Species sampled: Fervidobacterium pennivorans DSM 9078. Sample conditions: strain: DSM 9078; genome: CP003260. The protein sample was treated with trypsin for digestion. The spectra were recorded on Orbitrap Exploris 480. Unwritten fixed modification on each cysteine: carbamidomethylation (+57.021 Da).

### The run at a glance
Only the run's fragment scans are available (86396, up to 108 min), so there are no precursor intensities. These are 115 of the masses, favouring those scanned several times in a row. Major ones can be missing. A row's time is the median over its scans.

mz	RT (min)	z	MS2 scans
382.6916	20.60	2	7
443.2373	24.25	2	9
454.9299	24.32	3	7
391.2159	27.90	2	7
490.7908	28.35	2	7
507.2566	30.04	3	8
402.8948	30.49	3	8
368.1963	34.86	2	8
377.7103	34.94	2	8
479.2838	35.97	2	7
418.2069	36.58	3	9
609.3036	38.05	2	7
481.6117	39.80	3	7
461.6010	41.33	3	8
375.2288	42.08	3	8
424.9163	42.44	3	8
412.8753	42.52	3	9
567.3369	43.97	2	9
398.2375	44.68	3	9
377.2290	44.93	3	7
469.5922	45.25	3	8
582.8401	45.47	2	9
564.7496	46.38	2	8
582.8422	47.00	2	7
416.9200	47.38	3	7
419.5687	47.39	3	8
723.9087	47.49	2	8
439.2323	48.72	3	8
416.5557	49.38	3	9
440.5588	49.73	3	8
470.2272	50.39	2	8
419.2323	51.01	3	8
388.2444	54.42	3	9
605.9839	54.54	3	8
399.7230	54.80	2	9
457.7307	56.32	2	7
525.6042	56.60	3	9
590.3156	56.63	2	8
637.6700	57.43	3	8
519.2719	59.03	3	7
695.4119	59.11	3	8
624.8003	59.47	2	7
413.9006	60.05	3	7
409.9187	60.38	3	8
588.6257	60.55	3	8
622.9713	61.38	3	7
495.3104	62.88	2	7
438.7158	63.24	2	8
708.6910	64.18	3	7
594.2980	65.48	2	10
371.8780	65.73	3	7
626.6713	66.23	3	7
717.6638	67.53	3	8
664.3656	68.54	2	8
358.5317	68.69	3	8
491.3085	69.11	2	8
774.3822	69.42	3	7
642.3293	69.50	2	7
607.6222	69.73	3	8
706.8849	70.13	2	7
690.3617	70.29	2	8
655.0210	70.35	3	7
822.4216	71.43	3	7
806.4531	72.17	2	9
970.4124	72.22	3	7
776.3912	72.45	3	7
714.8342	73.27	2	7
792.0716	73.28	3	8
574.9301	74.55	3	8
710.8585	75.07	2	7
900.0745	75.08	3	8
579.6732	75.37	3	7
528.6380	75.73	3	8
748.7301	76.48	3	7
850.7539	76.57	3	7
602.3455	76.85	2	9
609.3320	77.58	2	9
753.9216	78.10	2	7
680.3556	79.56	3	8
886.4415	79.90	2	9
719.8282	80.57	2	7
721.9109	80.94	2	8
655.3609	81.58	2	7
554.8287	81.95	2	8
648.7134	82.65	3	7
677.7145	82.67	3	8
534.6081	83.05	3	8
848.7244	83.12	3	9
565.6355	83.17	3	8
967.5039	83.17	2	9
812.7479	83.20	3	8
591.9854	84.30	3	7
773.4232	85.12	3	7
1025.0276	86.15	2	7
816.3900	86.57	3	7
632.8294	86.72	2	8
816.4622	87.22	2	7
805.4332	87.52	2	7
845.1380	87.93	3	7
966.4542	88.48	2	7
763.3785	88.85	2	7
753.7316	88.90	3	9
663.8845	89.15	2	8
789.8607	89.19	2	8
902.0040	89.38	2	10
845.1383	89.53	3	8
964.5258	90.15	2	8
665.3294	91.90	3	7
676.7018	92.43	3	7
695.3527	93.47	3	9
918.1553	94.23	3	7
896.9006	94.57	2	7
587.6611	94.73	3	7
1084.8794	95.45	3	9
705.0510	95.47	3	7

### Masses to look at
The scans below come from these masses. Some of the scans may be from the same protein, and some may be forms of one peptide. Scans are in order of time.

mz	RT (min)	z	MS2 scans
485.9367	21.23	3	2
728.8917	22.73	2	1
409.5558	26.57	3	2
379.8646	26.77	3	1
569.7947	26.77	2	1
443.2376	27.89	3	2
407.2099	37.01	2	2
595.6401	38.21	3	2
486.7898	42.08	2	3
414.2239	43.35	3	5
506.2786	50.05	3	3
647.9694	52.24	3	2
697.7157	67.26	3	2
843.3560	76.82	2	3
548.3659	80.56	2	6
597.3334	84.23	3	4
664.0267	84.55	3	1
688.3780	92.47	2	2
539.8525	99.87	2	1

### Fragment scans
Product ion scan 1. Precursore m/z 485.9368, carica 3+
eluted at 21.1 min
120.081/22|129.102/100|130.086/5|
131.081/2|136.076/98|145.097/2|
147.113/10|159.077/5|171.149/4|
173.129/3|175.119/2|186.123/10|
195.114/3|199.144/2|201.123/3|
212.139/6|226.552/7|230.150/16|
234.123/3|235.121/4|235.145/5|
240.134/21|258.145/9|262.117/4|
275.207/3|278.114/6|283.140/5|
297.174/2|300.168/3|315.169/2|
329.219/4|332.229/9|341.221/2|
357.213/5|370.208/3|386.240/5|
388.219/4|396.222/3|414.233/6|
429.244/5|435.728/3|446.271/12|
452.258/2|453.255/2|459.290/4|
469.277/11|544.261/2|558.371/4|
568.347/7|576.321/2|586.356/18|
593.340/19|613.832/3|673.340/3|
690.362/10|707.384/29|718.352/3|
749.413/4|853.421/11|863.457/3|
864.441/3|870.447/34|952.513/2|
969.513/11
First choice: TKGTVVYNFNGKK (99%)
Fragment matches: 129.102: y1-H2O, 136.076: Imm-Y, 870.447: y7, 707.384: y6, 120.081: Imm-F, 240.134: internal-GTV-H2O, 593.340: y5, 586.356: b6, 230.150: b2, 446.271: y4, 853.421: y7-NH3, 469.277: b5-H2O, 969.513: y8, 186.123: internal-KG, 147.113: y1, 690.362: y6-NH3, 258.145: internal-GTV, 332.229: y3, 568.347: b6-H2O, 278.114: internal-YN, 212.139: b2-H2O, 159.077: internal-GT, 130.086: y1-NH3, 429.244: y4-NH3, 235.145: b5-H2O²⁺, 357.213: internal-GTVV, 386.240: internal-KGTV, 171.149: internal-VV-CO, 749.413: b7, 388.219: b4, 262.117: internal-NF, 863.457: b8, 234.123: internal-NF-CO, 201.123: internal-TV, 435.728: y7²⁺, 613.832: y11²⁺, 275.207: y2, 370.208: b4-H2O, 173.129: internal-TV-CO, 300.168: internal-NGK, 131.081: internal-GT-CO, 297.174: y5²⁺, 199.144: internal-VV

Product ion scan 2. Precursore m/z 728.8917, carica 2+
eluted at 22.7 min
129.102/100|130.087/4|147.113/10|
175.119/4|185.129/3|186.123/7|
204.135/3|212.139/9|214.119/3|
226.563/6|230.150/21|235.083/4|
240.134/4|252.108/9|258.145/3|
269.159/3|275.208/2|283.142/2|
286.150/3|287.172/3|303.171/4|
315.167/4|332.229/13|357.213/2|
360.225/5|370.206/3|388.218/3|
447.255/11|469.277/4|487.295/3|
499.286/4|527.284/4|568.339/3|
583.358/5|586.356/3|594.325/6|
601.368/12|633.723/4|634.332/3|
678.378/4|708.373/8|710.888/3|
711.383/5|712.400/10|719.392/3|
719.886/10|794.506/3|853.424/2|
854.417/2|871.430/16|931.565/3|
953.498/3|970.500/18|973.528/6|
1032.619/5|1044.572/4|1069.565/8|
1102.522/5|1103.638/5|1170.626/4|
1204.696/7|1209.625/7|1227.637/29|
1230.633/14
Against scan 1, the neutral mass is about 0.98 Da heavier. The peaks in common include scan 1's b2, b4, b6, y1, y2 and y3. Shifted by that mass: that scan's y4 to 447.255, y5 to 594.325, y6 to 708.373, y7 to 871.430, y8 to 970.500.
First choice: TKGTVVYNFN(+0.98)GKK (99%)
Fragment matches: 129.102: y1-H2O, 1227.637: y11, 230.150: b2, 970.500: y8, 871.430: y7, 332.229: y3, 447.255: y4, 719.886: precursor-H2O²⁺, 147.113: y1, 212.139: b2-H2O, 1069.565: y9, 708.373: y6, 186.123: internal-KG, 1209.625: y11-H2O, 594.325: y5, 360.225: a4, 1170.626: y10, 240.134: internal-GTV-H2O, 130.087: y1-NH3, 469.277: b5-H2O, 287.172: b3, 258.145: internal-GTV, 388.218: b4, 586.356: b6, 370.206: b4-H2O, 269.159: b3-H2O, 275.208: y2, 357.213: internal-GTVV

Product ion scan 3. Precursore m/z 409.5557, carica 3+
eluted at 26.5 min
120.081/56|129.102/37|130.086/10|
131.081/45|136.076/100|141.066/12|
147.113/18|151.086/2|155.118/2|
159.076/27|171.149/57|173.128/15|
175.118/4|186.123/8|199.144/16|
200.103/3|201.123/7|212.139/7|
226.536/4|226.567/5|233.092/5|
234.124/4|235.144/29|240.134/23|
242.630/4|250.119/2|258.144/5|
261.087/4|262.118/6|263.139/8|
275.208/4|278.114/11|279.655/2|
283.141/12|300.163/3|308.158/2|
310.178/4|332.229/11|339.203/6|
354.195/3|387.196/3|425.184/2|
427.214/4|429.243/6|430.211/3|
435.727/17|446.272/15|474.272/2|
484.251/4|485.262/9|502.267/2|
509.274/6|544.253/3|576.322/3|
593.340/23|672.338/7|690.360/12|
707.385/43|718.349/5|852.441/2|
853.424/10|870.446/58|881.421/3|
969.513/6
Relative to scan 1, this peptide measures about 229.14 Da lighter. Shared peaks include scan 1's y2, y3, y4, y5, y6, y7, y7²⁺ and y8. Shifted by that mass: that scan's b4 to 159.076 (b2 here).
First choice: GTVVYNFNGKK (99%)
Fragment matches: 136.076: Imm-Y, 870.446: y7, 171.149: internal-VV-CO, 120.081: Imm-F, 131.081: a2, 707.385: y6, 129.102: y1-H2O, 235.144: internal-VY-CO, 159.076: b2, 240.134: b3-H2O, 593.340: y5, 147.113: y1, 435.727: y7²⁺, 199.144: internal-VV, 173.128: internal-TV-CO, 446.272: y4, 141.066: b2-H2O, 690.360: y6-NH3, 278.114: internal-YN, 332.229: y3, 130.086: y1-NH3, 853.424: y7-NH3, 485.262: y8²⁺, 186.123: internal-GK, 263.139: internal-VY, 201.123: internal-TV, 969.513: y8, 339.203: b4-H2O, 262.118: internal-NF, 429.243: y4-NH3, 258.144: b3, 234.124: internal-NF-CO, 427.214: y7-NH3²⁺, 275.208: y2, 354.195: y6²⁺, 250.119: internal-YN-CO, 502.267: b5-H2O, 425.184: internal-YNF

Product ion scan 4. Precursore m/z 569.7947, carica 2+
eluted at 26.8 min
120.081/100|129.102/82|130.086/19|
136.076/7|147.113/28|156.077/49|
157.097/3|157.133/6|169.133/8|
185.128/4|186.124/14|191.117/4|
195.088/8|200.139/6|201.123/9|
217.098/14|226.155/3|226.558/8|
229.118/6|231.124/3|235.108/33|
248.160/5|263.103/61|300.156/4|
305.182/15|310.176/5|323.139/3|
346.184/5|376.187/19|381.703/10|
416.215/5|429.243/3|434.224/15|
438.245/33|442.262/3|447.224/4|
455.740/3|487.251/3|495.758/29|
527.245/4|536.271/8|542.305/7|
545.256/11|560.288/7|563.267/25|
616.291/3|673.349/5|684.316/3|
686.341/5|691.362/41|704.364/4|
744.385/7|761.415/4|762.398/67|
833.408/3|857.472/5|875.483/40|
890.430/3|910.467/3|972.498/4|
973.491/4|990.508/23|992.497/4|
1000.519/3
First choice: FDLAKEEGTK picked at isotope +1 (99%)
Fragment matches: 120.081: Imm-F, 129.102: y1-H2O, 762.398: y7, 263.103: b2, 691.362: y6, 875.483: y8, 438.245: y8²⁺, 235.108: a2, 495.758: y9²⁺, 147.113: y1, 563.267: y5, 990.508: y9, 376.187: b3, 130.086: y1-NH3, 305.182: y3, 434.224: y4, 545.256: y5-H2O, 381.703: y7²⁺, 201.123: internal-DL-CO, 744.385: y7-H2O, 560.288: precursor-H2O²⁺, 200.139: internal-AK, 157.133: internal-LA-CO, 229.118: internal-DL, 673.349: y6-H2O, 857.472: y8-H2O, 248.160: y2, 346.184: y6²⁺, 416.215: y4-H2O, 704.364: b6, 447.224: b4, 973.491: y9-NH3, 972.498: y9-H2O, 185.128: internal-LA, 300.156: internal-DLA, 833.408: b7, 890.430: b8, 429.243: y8-H2O²⁺

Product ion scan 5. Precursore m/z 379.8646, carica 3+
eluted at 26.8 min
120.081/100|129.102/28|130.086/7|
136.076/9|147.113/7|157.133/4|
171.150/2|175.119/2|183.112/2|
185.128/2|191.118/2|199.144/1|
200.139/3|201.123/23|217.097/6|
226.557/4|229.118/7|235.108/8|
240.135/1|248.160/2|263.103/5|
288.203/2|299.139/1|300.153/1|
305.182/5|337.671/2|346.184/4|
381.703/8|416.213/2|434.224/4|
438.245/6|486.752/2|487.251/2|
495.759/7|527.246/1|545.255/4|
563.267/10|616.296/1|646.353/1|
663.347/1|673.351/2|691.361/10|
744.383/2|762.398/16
First choice: FDLAKEEGTK (99%)
Fragment matches: 120.081: Imm-F, 129.102: y1-H2O, 201.123: internal-DL-CO, 762.398: y7, 691.361: y6, 563.267: y5, 235.108: a2, 381.703: y7²⁺, 147.113: y1, 495.759: y9²⁺, 229.118: internal-DL, 130.086: y1-NH3, 438.245: y8²⁺, 305.182: y3, 263.103: b2, 545.255: y5-H2O, 434.224: y4, 157.133: internal-LA-CO, 346.184: y6²⁺, 200.139: internal-AK, 416.213: y4-H2O, 487.251: y9-H2O²⁺ isotope, 185.128: internal-LA, 337.671: y6-NH3²⁺, 486.752: y9-H2O²⁺, 744.383: y7-H2O, 248.160: y2, 673.351: y6-H2O, 300.153: internal-DLA

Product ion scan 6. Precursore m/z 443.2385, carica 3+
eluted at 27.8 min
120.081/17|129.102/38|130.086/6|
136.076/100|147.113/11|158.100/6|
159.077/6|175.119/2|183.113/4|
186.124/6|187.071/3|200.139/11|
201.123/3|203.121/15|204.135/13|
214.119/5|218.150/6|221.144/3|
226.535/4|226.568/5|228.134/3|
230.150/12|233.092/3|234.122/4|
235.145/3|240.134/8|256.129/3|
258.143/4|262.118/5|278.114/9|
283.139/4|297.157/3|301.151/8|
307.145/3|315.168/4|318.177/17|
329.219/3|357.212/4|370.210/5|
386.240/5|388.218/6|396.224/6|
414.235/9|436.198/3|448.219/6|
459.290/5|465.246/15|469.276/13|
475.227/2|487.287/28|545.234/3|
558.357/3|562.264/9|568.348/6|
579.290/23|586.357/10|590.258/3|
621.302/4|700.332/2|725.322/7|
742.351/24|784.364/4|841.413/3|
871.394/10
Compared with scan 1, this peptide measures about 128.09 Da lighter. Recurring here: that scan's b2, b4, b6 and y1. Moved by the same mass: that scan's y3 to 204.135 (y2 here), y4 to 318.177 (y3 here), y5 to 465.246 (y4 here), y6 to 579.290 (y5 here), y7 to 742.351 (y6 here).
First choice: TKGTVVYNFNGK (99%)
Fragment matches: 136.076: Imm-Y, 129.102: y1-H2O, 487.287: b5, 742.351: y6, 579.290: y5, 120.081: Imm-F, 318.177: y3, 465.246: y4, 469.276: b5-H2O, 204.135: y2, 230.150: b2, 147.113: y1, 586.357: b6, 278.114: internal-YN, 562.264: y5-NH3, 240.134: internal-GTV-H2O, 301.151: y3-NH3, 725.322: y6-NH3, 159.077: internal-GT, 130.086: y1-NH3, 186.124: y2-H2O, 568.348: b6-H2O, 448.219: y4-NH3, 388.218: b4, 262.118: internal-NF, 370.210: b4-H2O, 386.240: internal-KGTV, 459.290: a5, 183.113: internal-TV-H2O, 234.122: internal-NF-CO, 357.212: internal-GTVV, 258.143: internal-GTV, 558.357: a6, 841.413: y7, 235.145: b5-H2O²⁺, 201.123: internal-TV

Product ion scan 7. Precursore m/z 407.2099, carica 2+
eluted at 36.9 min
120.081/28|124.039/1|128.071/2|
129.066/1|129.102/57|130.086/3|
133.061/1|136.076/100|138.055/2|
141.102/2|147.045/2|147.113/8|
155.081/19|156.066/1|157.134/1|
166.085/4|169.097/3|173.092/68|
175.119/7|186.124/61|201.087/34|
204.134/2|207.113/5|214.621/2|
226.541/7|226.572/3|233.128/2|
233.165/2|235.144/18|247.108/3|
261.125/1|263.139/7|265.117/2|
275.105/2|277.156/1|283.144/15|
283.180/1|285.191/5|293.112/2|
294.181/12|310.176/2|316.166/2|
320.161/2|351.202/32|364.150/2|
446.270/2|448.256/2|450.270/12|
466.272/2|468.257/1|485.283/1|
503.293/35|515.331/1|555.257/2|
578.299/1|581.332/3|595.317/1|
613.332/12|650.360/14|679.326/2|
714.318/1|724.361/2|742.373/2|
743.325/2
First choice: AEYVGKF (99%)
Fragment matches: 136.076: Imm-Y, 173.092: a2, 186.124: internal-GK, 201.087: b2, 351.202: y3, 120.081: Imm-F, 235.144: internal-YV-CO, 613.332: y5, 294.181: y2, 450.270: y4, 263.139: internal-YV, 285.191: internal-VGK, 166.085: y1, 364.150: b3, 320.161: internal-YVG, 293.112: internal-EY, 448.256: internal-YVGK, 742.373: y6, 265.117: internal-EY-CO, 724.361: y6-H2O, 277.156: y2-NH3

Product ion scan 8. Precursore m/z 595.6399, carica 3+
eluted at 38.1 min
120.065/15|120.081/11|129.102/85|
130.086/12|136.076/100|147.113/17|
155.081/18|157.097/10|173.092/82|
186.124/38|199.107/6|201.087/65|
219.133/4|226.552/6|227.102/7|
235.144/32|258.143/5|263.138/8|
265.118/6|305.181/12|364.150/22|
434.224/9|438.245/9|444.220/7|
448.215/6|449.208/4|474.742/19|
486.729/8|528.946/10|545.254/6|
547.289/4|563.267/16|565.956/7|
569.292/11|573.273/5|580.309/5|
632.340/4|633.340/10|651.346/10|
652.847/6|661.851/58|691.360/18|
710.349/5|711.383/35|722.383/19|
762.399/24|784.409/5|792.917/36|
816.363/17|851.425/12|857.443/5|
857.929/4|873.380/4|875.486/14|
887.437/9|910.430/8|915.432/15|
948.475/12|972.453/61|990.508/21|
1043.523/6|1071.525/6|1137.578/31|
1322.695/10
Relative to scan 5, the neutral mass is about 647.33 Da heavier. Recurring here: that scan's y1, y3, y4, y5, y6, y7 and y8²⁺. Shifted by that mass: that scan's b2 to 910.430 (b8 here).
First choice: AEYVGKFDLAKEEGTK (99%)
Fragment matches: 136.076: Imm-Y, 129.102: y1-H2O, 173.092: a2, 201.087: b2, 661.851: y12²⁺, 186.124: internal-GK, 792.917: y14²⁺, 711.383: y13²⁺, 235.144: internal-YV-CO, 1137.578: y10, 762.399: y7, 364.150: b3, 990.508: y9, 691.360: y6, 147.113: y1, 563.267: y5, 875.486: y8, 130.086: y1-NH3, 305.181: y3, 120.081: Imm-F, 569.292: y10²⁺, 1322.695: y12, 528.946: y14³⁺, 633.340: y11²⁺, 157.097: internal-VG, 438.245: y8²⁺, 434.224: y4, 263.138: internal-YV, 910.430: b8, 448.215: internal-GKFD, 652.847: y12-H2O²⁺, 545.254: y5-H2O, 857.443: y15²⁺, 258.143: internal-KE, 784.409: y14-NH3²⁺

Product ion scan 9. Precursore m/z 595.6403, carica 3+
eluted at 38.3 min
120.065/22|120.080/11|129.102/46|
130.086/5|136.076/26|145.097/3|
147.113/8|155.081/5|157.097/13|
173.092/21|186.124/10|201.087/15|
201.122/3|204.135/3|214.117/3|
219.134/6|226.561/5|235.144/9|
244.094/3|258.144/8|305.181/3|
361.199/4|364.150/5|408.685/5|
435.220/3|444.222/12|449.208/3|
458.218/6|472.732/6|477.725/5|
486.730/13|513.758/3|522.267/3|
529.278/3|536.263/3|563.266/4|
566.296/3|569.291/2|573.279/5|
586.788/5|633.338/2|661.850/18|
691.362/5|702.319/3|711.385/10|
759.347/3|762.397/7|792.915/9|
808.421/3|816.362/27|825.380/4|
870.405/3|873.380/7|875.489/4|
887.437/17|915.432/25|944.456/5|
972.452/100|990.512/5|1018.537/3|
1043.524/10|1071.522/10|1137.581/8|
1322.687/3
The same precursor as scan 8 and at about the same time. The peaks in common include that scan's y9, y10, y10²⁺, y11²⁺, y12, y12²⁺, y13²⁺ and y14²⁺.
First choice: AEYVGKFDLAKEEGTK (98%)
Fragment matches: 129.102: y1-H2O, 136.076: Imm-Y, 173.092: a2, 661.850: y12²⁺, 201.087: b2, 120.080: Imm-F, 711.385: y13²⁺, 792.915: y14²⁺, 147.113: y1, 1137.581: y10, 762.397: y7, 364.150: b3, 990.512: y9, 130.086: y1-NH3, 691.362: y6, 563.266: y5, 875.489: y8, 305.181: y3, 1322.687: y12, 569.291: y10²⁺, 633.338: y11²⁺

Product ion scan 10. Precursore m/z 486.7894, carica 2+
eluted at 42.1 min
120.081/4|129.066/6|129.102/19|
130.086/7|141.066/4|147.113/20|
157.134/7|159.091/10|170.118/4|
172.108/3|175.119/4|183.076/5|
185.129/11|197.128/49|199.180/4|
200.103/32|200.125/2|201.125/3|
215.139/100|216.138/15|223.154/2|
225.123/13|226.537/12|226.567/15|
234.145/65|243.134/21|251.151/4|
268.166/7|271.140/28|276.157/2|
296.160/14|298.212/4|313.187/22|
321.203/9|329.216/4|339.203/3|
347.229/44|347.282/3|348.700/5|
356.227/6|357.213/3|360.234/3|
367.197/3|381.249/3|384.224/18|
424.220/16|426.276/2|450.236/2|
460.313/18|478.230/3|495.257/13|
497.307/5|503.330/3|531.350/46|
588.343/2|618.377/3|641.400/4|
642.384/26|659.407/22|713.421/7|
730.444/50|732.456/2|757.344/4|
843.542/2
First choice: ELAQAIISK (99%)
Fragment matches: 215.139: a2, 234.145: y2, 730.444: y7, 531.350: y5, 347.229: y3, 200.103: internal-AQ, 271.140: internal-AQA, 642.384: y6-NH3, 659.407: y6, 313.187: internal-LAQ, 243.134: b2, 147.113: y1, 129.102: y1-H2O, 384.224: internal-LAQA, 460.313: y4, 424.220: b4-H2O, 296.160: b3-H2O, 495.257: b5-H2O, 225.123: b2-H2O, 185.129: internal-LA, 321.203: y6-H2O²⁺, 130.086: y1-NH3, 157.134: internal-LA-CO, 713.421: y7-NH3, 298.212: internal-AII, 329.216: y3-H2O, 641.400: y6-H2O, 357.213: y7-NH3²⁺, 201.125: internal-IS, 172.108: internal-AQ-CO

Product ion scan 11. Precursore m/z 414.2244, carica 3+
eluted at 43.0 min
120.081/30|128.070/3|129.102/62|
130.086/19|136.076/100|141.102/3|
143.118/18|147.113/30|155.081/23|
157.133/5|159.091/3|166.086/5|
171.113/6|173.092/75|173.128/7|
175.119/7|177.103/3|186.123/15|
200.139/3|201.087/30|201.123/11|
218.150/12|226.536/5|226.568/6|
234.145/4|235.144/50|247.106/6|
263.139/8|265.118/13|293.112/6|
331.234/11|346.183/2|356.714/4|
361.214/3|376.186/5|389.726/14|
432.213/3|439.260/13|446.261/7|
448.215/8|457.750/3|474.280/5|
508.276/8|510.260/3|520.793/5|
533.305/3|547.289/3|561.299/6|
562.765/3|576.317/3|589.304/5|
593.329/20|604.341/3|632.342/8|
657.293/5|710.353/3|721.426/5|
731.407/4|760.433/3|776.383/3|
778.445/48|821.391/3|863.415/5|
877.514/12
Relative to scan 7, the neutral mass is about 427.25 Da heavier. The peaks in common include scan 7's b2. Moved by the same mass: that scan's y1 to 593.329 (y5 here), y2 to 721.426 (y6 here), y3 to 778.445 (y7 here), y4 to 877.514 (y8 here).
First choice: AEYVGKFDLAK (99%)
Fragment matches: 136.076: Imm-Y, 173.092: a2, 129.102: y1-H2O, 235.144: internal-YV-CO, 778.445: y7, 120.081: Imm-F, 147.113: y1, 201.087: b2, 593.329: y5, 130.086: y1-NH3, 186.123: internal-GK, 389.726: y7²⁺, 265.118: internal-EY-CO, 439.260: y8²⁺, 218.150: y2, 877.514: y8, 331.234: y3, 201.123: y2-NH3, 448.215: internal-GKFD, 263.139: internal-YV, 446.261: y4, 293.112: internal-EY, 520.793: y9²⁺, 376.186: internal-FDL, 721.426: y6, 760.433: y7-H2O, 200.139: y2-H2O, 361.214: y6²⁺

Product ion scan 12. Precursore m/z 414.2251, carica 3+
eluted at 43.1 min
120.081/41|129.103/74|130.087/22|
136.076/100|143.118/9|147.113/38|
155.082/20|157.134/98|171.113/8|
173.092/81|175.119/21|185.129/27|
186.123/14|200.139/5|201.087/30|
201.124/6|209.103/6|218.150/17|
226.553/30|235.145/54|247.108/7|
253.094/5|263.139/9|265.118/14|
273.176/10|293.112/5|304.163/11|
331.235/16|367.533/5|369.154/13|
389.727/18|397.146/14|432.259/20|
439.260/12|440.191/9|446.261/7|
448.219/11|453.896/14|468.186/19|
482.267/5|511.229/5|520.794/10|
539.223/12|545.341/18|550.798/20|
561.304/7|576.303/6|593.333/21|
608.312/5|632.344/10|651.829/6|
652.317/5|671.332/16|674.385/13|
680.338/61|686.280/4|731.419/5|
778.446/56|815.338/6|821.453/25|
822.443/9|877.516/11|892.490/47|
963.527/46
The same precursor as scan 11 and at about the same time. Shared peaks include that scan's y3, y4, y5, y7, y7²⁺, y8, y8²⁺ and y9²⁺.
First choice: AEYVGKFDLAK (99%)
Fragment matches: 136.076: Imm-Y, 173.092: a2, 129.103: y1-H2O, 778.446: y7, 120.081: Imm-F, 147.113: y1, 201.087: b2, 130.087: y1-NH3, 593.333: y5, 432.259: internal-VGKF, 389.727: y7²⁺, 218.150: y2, 331.235: y3, 439.260: y8²⁺, 877.516: y8, 448.219: internal-GKFD, 520.794: y9²⁺, 446.261: y4, 201.124: y2-NH3, 576.303: y5-NH3, 200.139: y2-H2O

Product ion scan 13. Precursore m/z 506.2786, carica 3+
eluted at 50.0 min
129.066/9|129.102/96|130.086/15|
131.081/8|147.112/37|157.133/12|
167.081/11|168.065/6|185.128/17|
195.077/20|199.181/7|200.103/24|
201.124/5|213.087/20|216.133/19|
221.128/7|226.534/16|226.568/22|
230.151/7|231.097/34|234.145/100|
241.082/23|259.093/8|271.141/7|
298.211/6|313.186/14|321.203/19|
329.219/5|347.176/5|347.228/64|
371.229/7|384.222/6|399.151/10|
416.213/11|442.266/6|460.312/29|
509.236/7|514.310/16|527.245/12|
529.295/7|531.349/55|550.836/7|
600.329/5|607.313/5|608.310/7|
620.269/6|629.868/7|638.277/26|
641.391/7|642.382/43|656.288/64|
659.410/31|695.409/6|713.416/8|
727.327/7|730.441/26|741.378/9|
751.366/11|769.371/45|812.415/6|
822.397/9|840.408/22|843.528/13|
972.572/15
Against scan 10, the neutral mass is about 544.25 Da heavier. Shared peaks include that scan's y1, y2, y3, y4, y5, y6 and y7.
First choice: EEGTKELAQAIISK (99%)
Fragment matches: 234.145: y2, 129.102: y1-H2O, 347.228: y3, 656.288: b6-H2O, 531.349: y5, 769.371: b7-H2O, 642.382: y6-NH3, 147.112: y1, 231.097: a2, 659.410: y6, 460.312: y4, 730.441: y7, 200.103: internal-AQ, 241.082: b2-H2O, 840.408: b8-H2O, 216.133: y2-H2O, 321.203: y6-H2O²⁺, 185.128: internal-LA, 130.086: y1-NH3, 972.572: y9, 313.186: internal-LAQ, 843.528: y8, 157.133: internal-LA-CO, 527.245: b5-H2O, 416.213: internal-EGTK, 399.151: b4-H2O, 259.093: b2, 713.416: y7-NH3, 371.229: internal-KEL, 271.141: internal-AQA, 629.868: y12²⁺, 550.836: y10²⁺, 230.151: internal-TK, 641.391: y6-H2O, 442.266: internal-KELA, 298.211: internal-AII, 384.222: internal-LAQA, 201.124: internal-IS, 329.219: y3-H2O

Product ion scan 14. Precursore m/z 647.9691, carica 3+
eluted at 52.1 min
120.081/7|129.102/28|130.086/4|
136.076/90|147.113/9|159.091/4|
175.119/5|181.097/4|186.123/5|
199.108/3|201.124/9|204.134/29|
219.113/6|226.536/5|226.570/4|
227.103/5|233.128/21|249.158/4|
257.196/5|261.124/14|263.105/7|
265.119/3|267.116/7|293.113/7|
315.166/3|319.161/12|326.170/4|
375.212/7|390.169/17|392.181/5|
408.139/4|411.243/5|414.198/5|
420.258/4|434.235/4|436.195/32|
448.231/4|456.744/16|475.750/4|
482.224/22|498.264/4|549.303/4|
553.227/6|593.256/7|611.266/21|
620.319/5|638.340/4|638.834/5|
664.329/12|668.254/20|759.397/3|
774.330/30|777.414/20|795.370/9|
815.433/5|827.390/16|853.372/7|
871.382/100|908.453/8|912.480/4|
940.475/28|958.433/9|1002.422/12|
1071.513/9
First choice: KKEYDIYMPYEYDGK (99%)
Fragment matches: 871.382: y7, 136.076: Imm-Y, 436.195: y7²⁺, 774.330: y6, 204.134: y2, 940.475: b7, 129.102: b2²⁺, 482.224: y4, 611.266: y5, 233.128: internal-PY-CO, 668.254: internal-PYEYD, 777.414: b6, 261.124: internal-PY, 1002.422: y8, 664.329: b5, 319.161: y3, 1071.513: b8, 147.113: y1, 293.113: internal-EY, 853.372: y7-H2O, 593.256: y5-H2O, 553.227: internal-PYEY, 186.123: y2-H2O, 392.181: internal-YDI, 257.196: b2, 130.086: y1-NH3, 408.139: internal-EYD, 549.303: b4, 912.480: a7, 759.397: b6-H2O, 265.119: internal-EY-CO

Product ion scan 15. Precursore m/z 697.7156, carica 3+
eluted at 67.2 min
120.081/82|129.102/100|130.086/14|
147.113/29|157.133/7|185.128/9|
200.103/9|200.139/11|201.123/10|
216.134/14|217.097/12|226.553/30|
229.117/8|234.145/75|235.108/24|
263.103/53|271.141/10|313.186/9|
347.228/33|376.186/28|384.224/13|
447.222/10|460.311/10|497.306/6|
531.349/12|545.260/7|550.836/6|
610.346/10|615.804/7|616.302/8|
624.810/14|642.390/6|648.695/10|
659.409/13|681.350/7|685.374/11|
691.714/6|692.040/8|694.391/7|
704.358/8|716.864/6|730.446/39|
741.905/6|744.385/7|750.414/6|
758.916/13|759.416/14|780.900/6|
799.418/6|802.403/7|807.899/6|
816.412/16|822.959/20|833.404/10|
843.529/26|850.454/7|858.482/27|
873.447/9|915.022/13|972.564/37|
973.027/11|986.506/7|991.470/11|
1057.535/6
Against scan 13, the neutral mass is about 574.31 Da heavier. The peaks in common include scan 13's y3, y4, y5, y6, y7, y8, y9 and y10²⁺. Shifted by that mass: scan 13's b2 to 833.404 (b7 here).
First choice: FDLAKEEGTKELAQAIISK (99%)
Fragment matches: 129.102: y1-H2O, 120.081: Imm-F, 234.145: y2, 263.103: b2, 730.446: y7, 972.564: y9, 347.228: y3, 147.113: y1, 376.186: b3, 858.482: y16²⁺, 843.529: y8, 235.108: a2, 822.959: y15²⁺, 816.412: b15²⁺, 130.086: y1-NH3, 759.416: y14²⁺ isotope, 624.810: b11²⁺, 216.134: y2-H2O, 384.224: internal-LAQA, 915.022: y17²⁺, 758.916: y14²⁺, 659.409: y6, 531.349: y5, 200.139: internal-AK, 991.470: b9, 973.027: b18²⁺, 447.222: b4, 833.404: b7, 460.311: y4, 610.346: y17³⁺, 201.123: internal-IS, 271.141: internal-AQA, 648.695: y18³⁺, 185.128: internal-LA, 313.186: internal-LAQ, 200.103: internal-AQ, 692.040: precursor-NH3³⁺, 616.302: b11-NH3²⁺, 704.358: b6, 229.117: internal-DL, 615.804: b11-H2O²⁺, 157.133: internal-LA-CO, 694.391: y13²⁺, 681.350: b12²⁺, 807.899: b15-NH3²⁺, 780.900: b14²⁺, 716.864: b13²⁺, 550.836: y10²⁺, 691.714: precursor-H2O³⁺

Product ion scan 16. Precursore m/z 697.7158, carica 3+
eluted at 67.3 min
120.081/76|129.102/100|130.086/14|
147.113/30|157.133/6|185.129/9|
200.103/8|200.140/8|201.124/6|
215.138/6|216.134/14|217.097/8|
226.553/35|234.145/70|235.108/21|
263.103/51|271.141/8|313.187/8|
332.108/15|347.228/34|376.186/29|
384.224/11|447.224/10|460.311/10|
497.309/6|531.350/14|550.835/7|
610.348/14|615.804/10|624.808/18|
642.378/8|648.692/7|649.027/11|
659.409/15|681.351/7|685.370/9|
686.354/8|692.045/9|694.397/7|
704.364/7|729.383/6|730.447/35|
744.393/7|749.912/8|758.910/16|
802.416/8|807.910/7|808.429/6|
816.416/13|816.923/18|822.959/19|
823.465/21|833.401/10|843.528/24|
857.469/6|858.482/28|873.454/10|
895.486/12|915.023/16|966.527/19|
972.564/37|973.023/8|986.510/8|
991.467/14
The same precursor as scan 15 and at about the same time. Recurring here: that scan's y10²⁺, y13²⁺, y14²⁺, y15²⁺, y16²⁺, y17²⁺, y17³⁺ and y18³⁺.
First choice: FDLAKEEGTKELAQAIISK (99%)
Fragment matches: 129.102: y1-H2O, 120.081: Imm-F, 234.145: y2, 263.103: b2, 972.564: y9, 730.447: y7, 347.228: y3, 147.113: y1, 376.186: b3, 858.482: y16²⁺, 843.528: y8, 823.465: y15²⁺ isotope, 235.108: a2, 822.959: y15²⁺, 624.808: b11²⁺, 816.923: b15²⁺ isotope, 915.023: y17²⁺, 758.910: y14²⁺, 659.409: y6, 216.134: y2-H2O, 130.086: y1-NH3, 531.350: y5, 991.467: b9, 610.348: y17³⁺, 816.416: b15²⁺, 384.224: internal-LAQA, 649.027: y18³⁺ isotope, 833.401: b7, 460.311: y4, 615.804: b11-H2O²⁺, 447.224: b4, 185.129: internal-LA, 692.045: precursor-NH3³⁺, 973.023: b18²⁺, 313.187: internal-LAQ, 686.354: b6-H2O, 200.103: internal-AQ, 642.378: y6-NH3, 749.912: y14-H2O²⁺, 271.141: internal-AQA, 200.140: internal-AK, 694.397: y13²⁺, 681.351: b12²⁺, 807.910: b15-NH3²⁺, 648.692: y18³⁺, 704.364: b6, 550.835: y10²⁺, 201.124: internal-IS, 157.133: internal-LA-CO

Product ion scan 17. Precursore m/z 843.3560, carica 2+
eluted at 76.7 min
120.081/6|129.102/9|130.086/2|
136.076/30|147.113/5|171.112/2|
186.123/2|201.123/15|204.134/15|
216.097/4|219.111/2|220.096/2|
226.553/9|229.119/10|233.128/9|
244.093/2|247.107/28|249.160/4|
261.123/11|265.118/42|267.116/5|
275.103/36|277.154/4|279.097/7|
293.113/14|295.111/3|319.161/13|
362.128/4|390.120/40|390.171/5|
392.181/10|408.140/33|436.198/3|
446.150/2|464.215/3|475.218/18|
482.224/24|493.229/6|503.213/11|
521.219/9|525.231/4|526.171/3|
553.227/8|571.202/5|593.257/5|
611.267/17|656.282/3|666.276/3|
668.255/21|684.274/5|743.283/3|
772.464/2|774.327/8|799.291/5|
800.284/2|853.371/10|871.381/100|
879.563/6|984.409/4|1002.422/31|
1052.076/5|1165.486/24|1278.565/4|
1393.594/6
Against scan 14, this peptide measures about 256.19 Da lighter. Recurring here: scan 14's y2, y3, y4, y5, y6, y7, y7²⁺ and y8. Moved by the same mass: that scan's b4 to 293.113 (b2 here), b5 to 408.140 (b3 here), b6 to 521.219 (b4 here).
First choice: EYDIYMPYEYDGK (99%)
Fragment matches: 871.381: y7, 265.118: a2, 275.103: b2-H2O, 408.140: b3, 1002.422: y8, 136.076: Imm-Y, 1165.486: y9, 482.224: y4, 668.255: internal-PYEYD, 611.267: y5, 204.134: y2, 201.123: internal-DI-CO, 293.113: b2, 319.161: y3, 261.123: internal-PY, 503.213: b4-H2O, 853.371: y7-H2O, 392.181: internal-YDI, 229.119: internal-DI, 129.102: y1-H2O, 233.128: internal-PY-CO, 521.219: b4, 774.327: y6, 553.227: internal-PYEY, 279.097: internal-YD, 493.229: a4, 1393.594: y11, 593.257: y5-H2O, 147.113: y1, 571.202: internal-YEYD, 267.116: internal-YM-CO, 277.154: internal-IY, 1278.565: y10, 984.409: y8-H2O, 249.160: internal-IY-CO, 295.111: internal-YM, 436.198: y7²⁺, 464.215: y4-H2O, 666.276: b5-H2O, 186.123: y2-H2O, 130.086: y1-NH3

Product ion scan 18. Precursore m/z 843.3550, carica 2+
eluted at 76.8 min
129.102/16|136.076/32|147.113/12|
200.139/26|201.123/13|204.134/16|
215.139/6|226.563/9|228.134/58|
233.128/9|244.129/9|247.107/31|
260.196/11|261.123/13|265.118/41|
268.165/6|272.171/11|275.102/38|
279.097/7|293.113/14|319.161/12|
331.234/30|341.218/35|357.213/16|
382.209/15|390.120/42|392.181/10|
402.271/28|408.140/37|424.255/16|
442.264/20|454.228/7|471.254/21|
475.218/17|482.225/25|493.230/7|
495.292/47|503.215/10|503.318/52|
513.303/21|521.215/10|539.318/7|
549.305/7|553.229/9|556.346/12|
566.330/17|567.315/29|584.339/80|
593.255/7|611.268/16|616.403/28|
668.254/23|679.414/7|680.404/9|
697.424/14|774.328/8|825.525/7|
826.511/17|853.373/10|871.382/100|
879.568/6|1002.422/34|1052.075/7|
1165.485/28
Same precursor as scan 17 and at about the same time. Recurring here: scan 17's y2, y3, y4, y5, y6, y7, y8 and y9.
First choice: EYDIYMPYEYDGK (99%)
Fragment matches: 871.382: y7, 265.118: a2, 275.102: b2-H2O, 408.140: b3, 1002.422: y8, 136.076: Imm-Y, 1165.485: y9, 482.225: y4, 668.254: internal-PYEYD, 129.102: y1-H2O, 611.268: y5, 204.134: y2, 293.113: b2, 147.113: y1, 319.161: y3, 503.215: b4-H2O, 392.181: internal-YDI, 853.373: y7-H2O, 553.229: internal-PYEY, 774.328: y6, 593.255: y5-H2O

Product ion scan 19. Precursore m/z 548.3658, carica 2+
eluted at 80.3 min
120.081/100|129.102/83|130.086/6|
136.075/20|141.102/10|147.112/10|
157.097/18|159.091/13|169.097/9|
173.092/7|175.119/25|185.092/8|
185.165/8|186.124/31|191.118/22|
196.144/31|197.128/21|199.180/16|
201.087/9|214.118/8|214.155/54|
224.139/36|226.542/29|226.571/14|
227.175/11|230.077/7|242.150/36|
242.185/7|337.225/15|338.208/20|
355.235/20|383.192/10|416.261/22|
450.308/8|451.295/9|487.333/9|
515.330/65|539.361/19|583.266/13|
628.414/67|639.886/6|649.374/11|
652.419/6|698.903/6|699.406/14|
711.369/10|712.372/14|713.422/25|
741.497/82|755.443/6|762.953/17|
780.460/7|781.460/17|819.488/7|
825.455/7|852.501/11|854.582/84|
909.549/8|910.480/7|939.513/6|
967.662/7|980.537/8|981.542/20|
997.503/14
First choice: QLILIVAAVR (99%)
Fragment matches: 854.582: y8, 741.497: y7, 628.414: y6, 515.330: y5, 214.155: a2, 224.139: b2-H2O, 242.150: b2, 175.119: y1, 416.261: y4, 355.235: b3, 338.208: b3-NH3, 539.361: precursor-H2O²⁺, 199.180: internal-LI-CO, 337.225: b3-H2O, 227.175: internal-LI, 451.295: b4-NH3, 450.308: b4-H2O, 967.662: y9

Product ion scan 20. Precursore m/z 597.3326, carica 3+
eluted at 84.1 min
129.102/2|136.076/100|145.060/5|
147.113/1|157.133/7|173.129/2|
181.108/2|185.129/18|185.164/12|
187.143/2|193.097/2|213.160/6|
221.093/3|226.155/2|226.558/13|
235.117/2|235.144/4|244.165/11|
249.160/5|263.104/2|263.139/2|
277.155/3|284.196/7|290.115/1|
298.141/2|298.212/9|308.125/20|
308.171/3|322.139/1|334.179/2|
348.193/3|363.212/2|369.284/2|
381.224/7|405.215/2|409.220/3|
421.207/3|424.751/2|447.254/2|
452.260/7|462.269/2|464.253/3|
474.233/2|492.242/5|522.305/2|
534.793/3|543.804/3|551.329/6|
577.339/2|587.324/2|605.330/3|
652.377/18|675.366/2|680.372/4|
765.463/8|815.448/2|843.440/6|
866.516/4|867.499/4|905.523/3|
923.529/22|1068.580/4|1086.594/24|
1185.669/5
First choice: SGYLALVYGTLTVAHPK (99%)
Fragment matches: 136.076: Imm-Y, 1086.594: y10, 923.529: y9, 308.125: b3, 185.129: internal-LA, 652.377: y6, 185.164: internal-LV-CO, 244.165: y2, 298.212: internal-LAL, 765.463: y7, 381.224: y3, 157.133: internal-LA-CO, 452.260: y4, 284.196: internal-ALV, 551.329: y5, 213.160: internal-LV, 249.160: internal-YL-CO, 145.060: b2, 1185.669: y11, 492.242: b5, 866.516: y8, 1068.580: y10-H2O, 235.144: internal-VY-CO, 348.193: internal-YLA, 221.093: internal-GY, 308.171: internal-VAH, 277.155: internal-YL, 409.220: internal-TVAH, 605.330: b6, 534.793: y10-H2O²⁺, 421.207: b4, 905.523: y9-H2O, 464.253: a5, 543.804: y10²⁺, 474.233: b5-H2O, 424.751: y8-H2O²⁺, 587.324: b6-H2O, 405.215: internal-GYLA, 462.269: y9²⁺, 363.212: y3-H2O, 334.179: internal-GYL, 129.102: y1-H2O, 193.097: internal-GY-CO, 226.155: y2-H2O, 235.117: internal-HP, 263.139: internal-VY, 147.113: y1, 322.139: internal-YGT, 290.115: b3-H2O

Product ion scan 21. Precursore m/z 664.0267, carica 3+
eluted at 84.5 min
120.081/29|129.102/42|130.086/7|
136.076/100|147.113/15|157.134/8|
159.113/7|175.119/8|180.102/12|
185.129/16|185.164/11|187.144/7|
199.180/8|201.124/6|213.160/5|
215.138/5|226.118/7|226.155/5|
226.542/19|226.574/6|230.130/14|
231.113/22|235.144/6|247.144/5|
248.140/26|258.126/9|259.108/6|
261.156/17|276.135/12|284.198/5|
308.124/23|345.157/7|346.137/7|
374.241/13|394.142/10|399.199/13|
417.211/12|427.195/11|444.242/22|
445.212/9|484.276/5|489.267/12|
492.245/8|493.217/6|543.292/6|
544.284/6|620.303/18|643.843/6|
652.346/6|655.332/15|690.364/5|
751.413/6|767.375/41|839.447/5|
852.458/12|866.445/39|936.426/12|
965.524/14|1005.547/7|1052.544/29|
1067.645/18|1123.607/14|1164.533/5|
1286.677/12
Compared with scan 20, the neutral mass is about 200.08 Da heavier. The peaks in common include that scan's b3 and b5. Moved by the same mass: that scan's y2 to 444.242 (y4 here), y4 to 652.346 (y6 here), y5 to 751.413 (y7 here), y6 to 852.458 (y8 here), y9 to 1123.607 (y11 here).
First choice: SGYLALVYGTLTVAHPKAE (99%)
Fragment matches: 136.076: Imm-Y, 308.124: b3, 444.242: y4, 1123.607: y11, 1286.677: y12, 852.458: y8, 492.245: b5, 751.413: y7, 652.346: y6, 643.843: y12²⁺, 284.198: internal-ALV

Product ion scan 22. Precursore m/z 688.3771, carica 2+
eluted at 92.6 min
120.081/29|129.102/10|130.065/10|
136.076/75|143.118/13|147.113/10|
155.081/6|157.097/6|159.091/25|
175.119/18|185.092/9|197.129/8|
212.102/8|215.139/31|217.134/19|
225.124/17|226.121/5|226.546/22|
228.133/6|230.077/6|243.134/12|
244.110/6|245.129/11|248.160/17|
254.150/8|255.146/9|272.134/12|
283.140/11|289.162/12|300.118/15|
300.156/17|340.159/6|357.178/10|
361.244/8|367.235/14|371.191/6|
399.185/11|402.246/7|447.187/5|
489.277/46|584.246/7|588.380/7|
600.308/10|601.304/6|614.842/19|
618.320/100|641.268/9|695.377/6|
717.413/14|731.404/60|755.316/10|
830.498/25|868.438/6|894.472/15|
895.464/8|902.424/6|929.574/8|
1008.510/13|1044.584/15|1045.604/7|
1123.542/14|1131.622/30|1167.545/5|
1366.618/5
First choice: FPSDVIENILTK (99%)
Fragment matches: 1131.622: y10, 120.081: Imm-F, 830.498: y7, 614.842: y11²⁺, 217.134: a2, 248.160: y2, 300.118: internal-PSD, 1044.584: y9, 717.413: y6, 245.129: b2, 399.185: internal-PSDV, 129.102: y1-H2O, 147.113: y1, 357.178: internal-IEN, 361.244: y3, 929.574: y8, 902.424: b8, 447.187: b4

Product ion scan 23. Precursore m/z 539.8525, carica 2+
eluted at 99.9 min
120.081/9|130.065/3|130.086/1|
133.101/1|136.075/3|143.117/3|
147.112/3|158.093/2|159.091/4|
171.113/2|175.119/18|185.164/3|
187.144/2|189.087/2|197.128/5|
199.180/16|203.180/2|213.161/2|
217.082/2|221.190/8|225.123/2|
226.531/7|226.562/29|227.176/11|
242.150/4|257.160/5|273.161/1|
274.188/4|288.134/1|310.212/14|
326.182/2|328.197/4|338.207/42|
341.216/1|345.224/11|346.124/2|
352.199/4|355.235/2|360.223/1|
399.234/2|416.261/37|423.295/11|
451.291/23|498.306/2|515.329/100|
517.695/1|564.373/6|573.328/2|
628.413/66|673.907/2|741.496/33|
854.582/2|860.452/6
Relative to scan 19, this peptide measures about 17.03 Da lighter. Recurring here: scan 19's y1, y4, y5, y6, y7 and y8. Moved by the same mass: that scan's b2 to 225.123, b3 to 338.207.
First choice: (-17.03)-QLILIVAAVR (99%)
Fragment matches: 515.329: y5, 628.413: y6, 338.207: b3, 416.261: y4, 741.496: y7, 451.291: b4, 175.119: y1, 199.180: internal-LI-CO, 310.212: a3, 345.224: y3, 227.176: internal-LI, 423.295: a4, 564.373: b5, 257.160: y2-NH3, 197.128: a2, 328.197: y3-NH3, 242.150: internal-VAA, 274.188: y2, 185.164: internal-IV-CO, 143.117: internal-VA-CO, 225.123: b2, 171.113: internal-VA, 399.234: y4-NH3, 498.306: y5-NH3, 213.161: internal-IV, 158.093: y1-NH3, 854.582: y8, 355.235: internal-IVAA, 341.216: internal-VAAV

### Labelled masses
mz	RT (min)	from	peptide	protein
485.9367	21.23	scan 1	TKGTVVYNFNGKK	Methyl-accepting chemotaxis protein (H9UAG4)
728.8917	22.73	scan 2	TKGTVVYNFN(+0.98)GKK	Methyl-accepting chemotaxis protein (H9UAG4)
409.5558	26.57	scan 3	GTVVYNFNGKK	Methyl-accepting chemotaxis protein (H9UAG4)
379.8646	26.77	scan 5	FDLAKEEGTK	Methyl-accepting chemotaxis protein (H9UAG4)
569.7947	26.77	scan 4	FDLAKEEGTK picked at isotope +1	Methyl-accepting chemotaxis protein (H9UAG4)
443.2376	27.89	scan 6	TKGTVVYNFNGK	Methyl-accepting chemotaxis protein (H9UAG4)
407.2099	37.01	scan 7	AEYVGKF	Methyl-accepting chemotaxis protein (H9UAG4)
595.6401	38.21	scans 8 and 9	AEYVGKFDLAKEEGTK	Methyl-accepting chemotaxis protein (H9UAG4)
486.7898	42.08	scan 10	ELAQAIISK	Methyl-accepting chemotaxis protein (H9UAG4)
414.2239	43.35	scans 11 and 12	AEYVGKFDLAK	Methyl-accepting chemotaxis protein (H9UAG4)
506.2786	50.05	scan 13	EEGTKELAQAIISK	Methyl-accepting chemotaxis protein (H9UAG4)
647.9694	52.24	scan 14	KKEYDIYMPYEYDGK	Methyl-accepting chemotaxis protein (H9UAG4)
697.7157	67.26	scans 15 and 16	FDLAKEEGTKELAQAIISK	Methyl-accepting chemotaxis protein (H9UAG4)
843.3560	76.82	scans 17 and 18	EYDIYMPYEYDGK	Methyl-accepting chemotaxis protein (H9UAG4)
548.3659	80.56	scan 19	QLILIVAAVR	Methyl-accepting chemotaxis protein (H9UAG4)
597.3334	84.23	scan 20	SGYLALVYGTLTVAHPK	Methyl-accepting chemotaxis protein (H9UAG4)
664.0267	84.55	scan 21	SGYLALVYGTLTVAHPKAE	Methyl-accepting chemotaxis protein (H9UAG4)
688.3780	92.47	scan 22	FPSDVIENILTK	Methyl-accepting chemotaxis protein (H9UAG4)
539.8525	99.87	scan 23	(-17.03)-QLILIVAAVR	Methyl-accepting chemotaxis protein (H9UAG4)

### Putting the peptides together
- Scans 1, 2, 3, 4, 5, 6, 7, 8, 9, 10, 11, 12, 13, 14, 15, 16, 17, 18, 19, 20, 21, 22 and 23: 16 peptides of Methyl-accepting chemotaxis protein (Ferpe_0367, H9UAG4). These scans cover residues 128-164 and 195-249 of its 662 residues.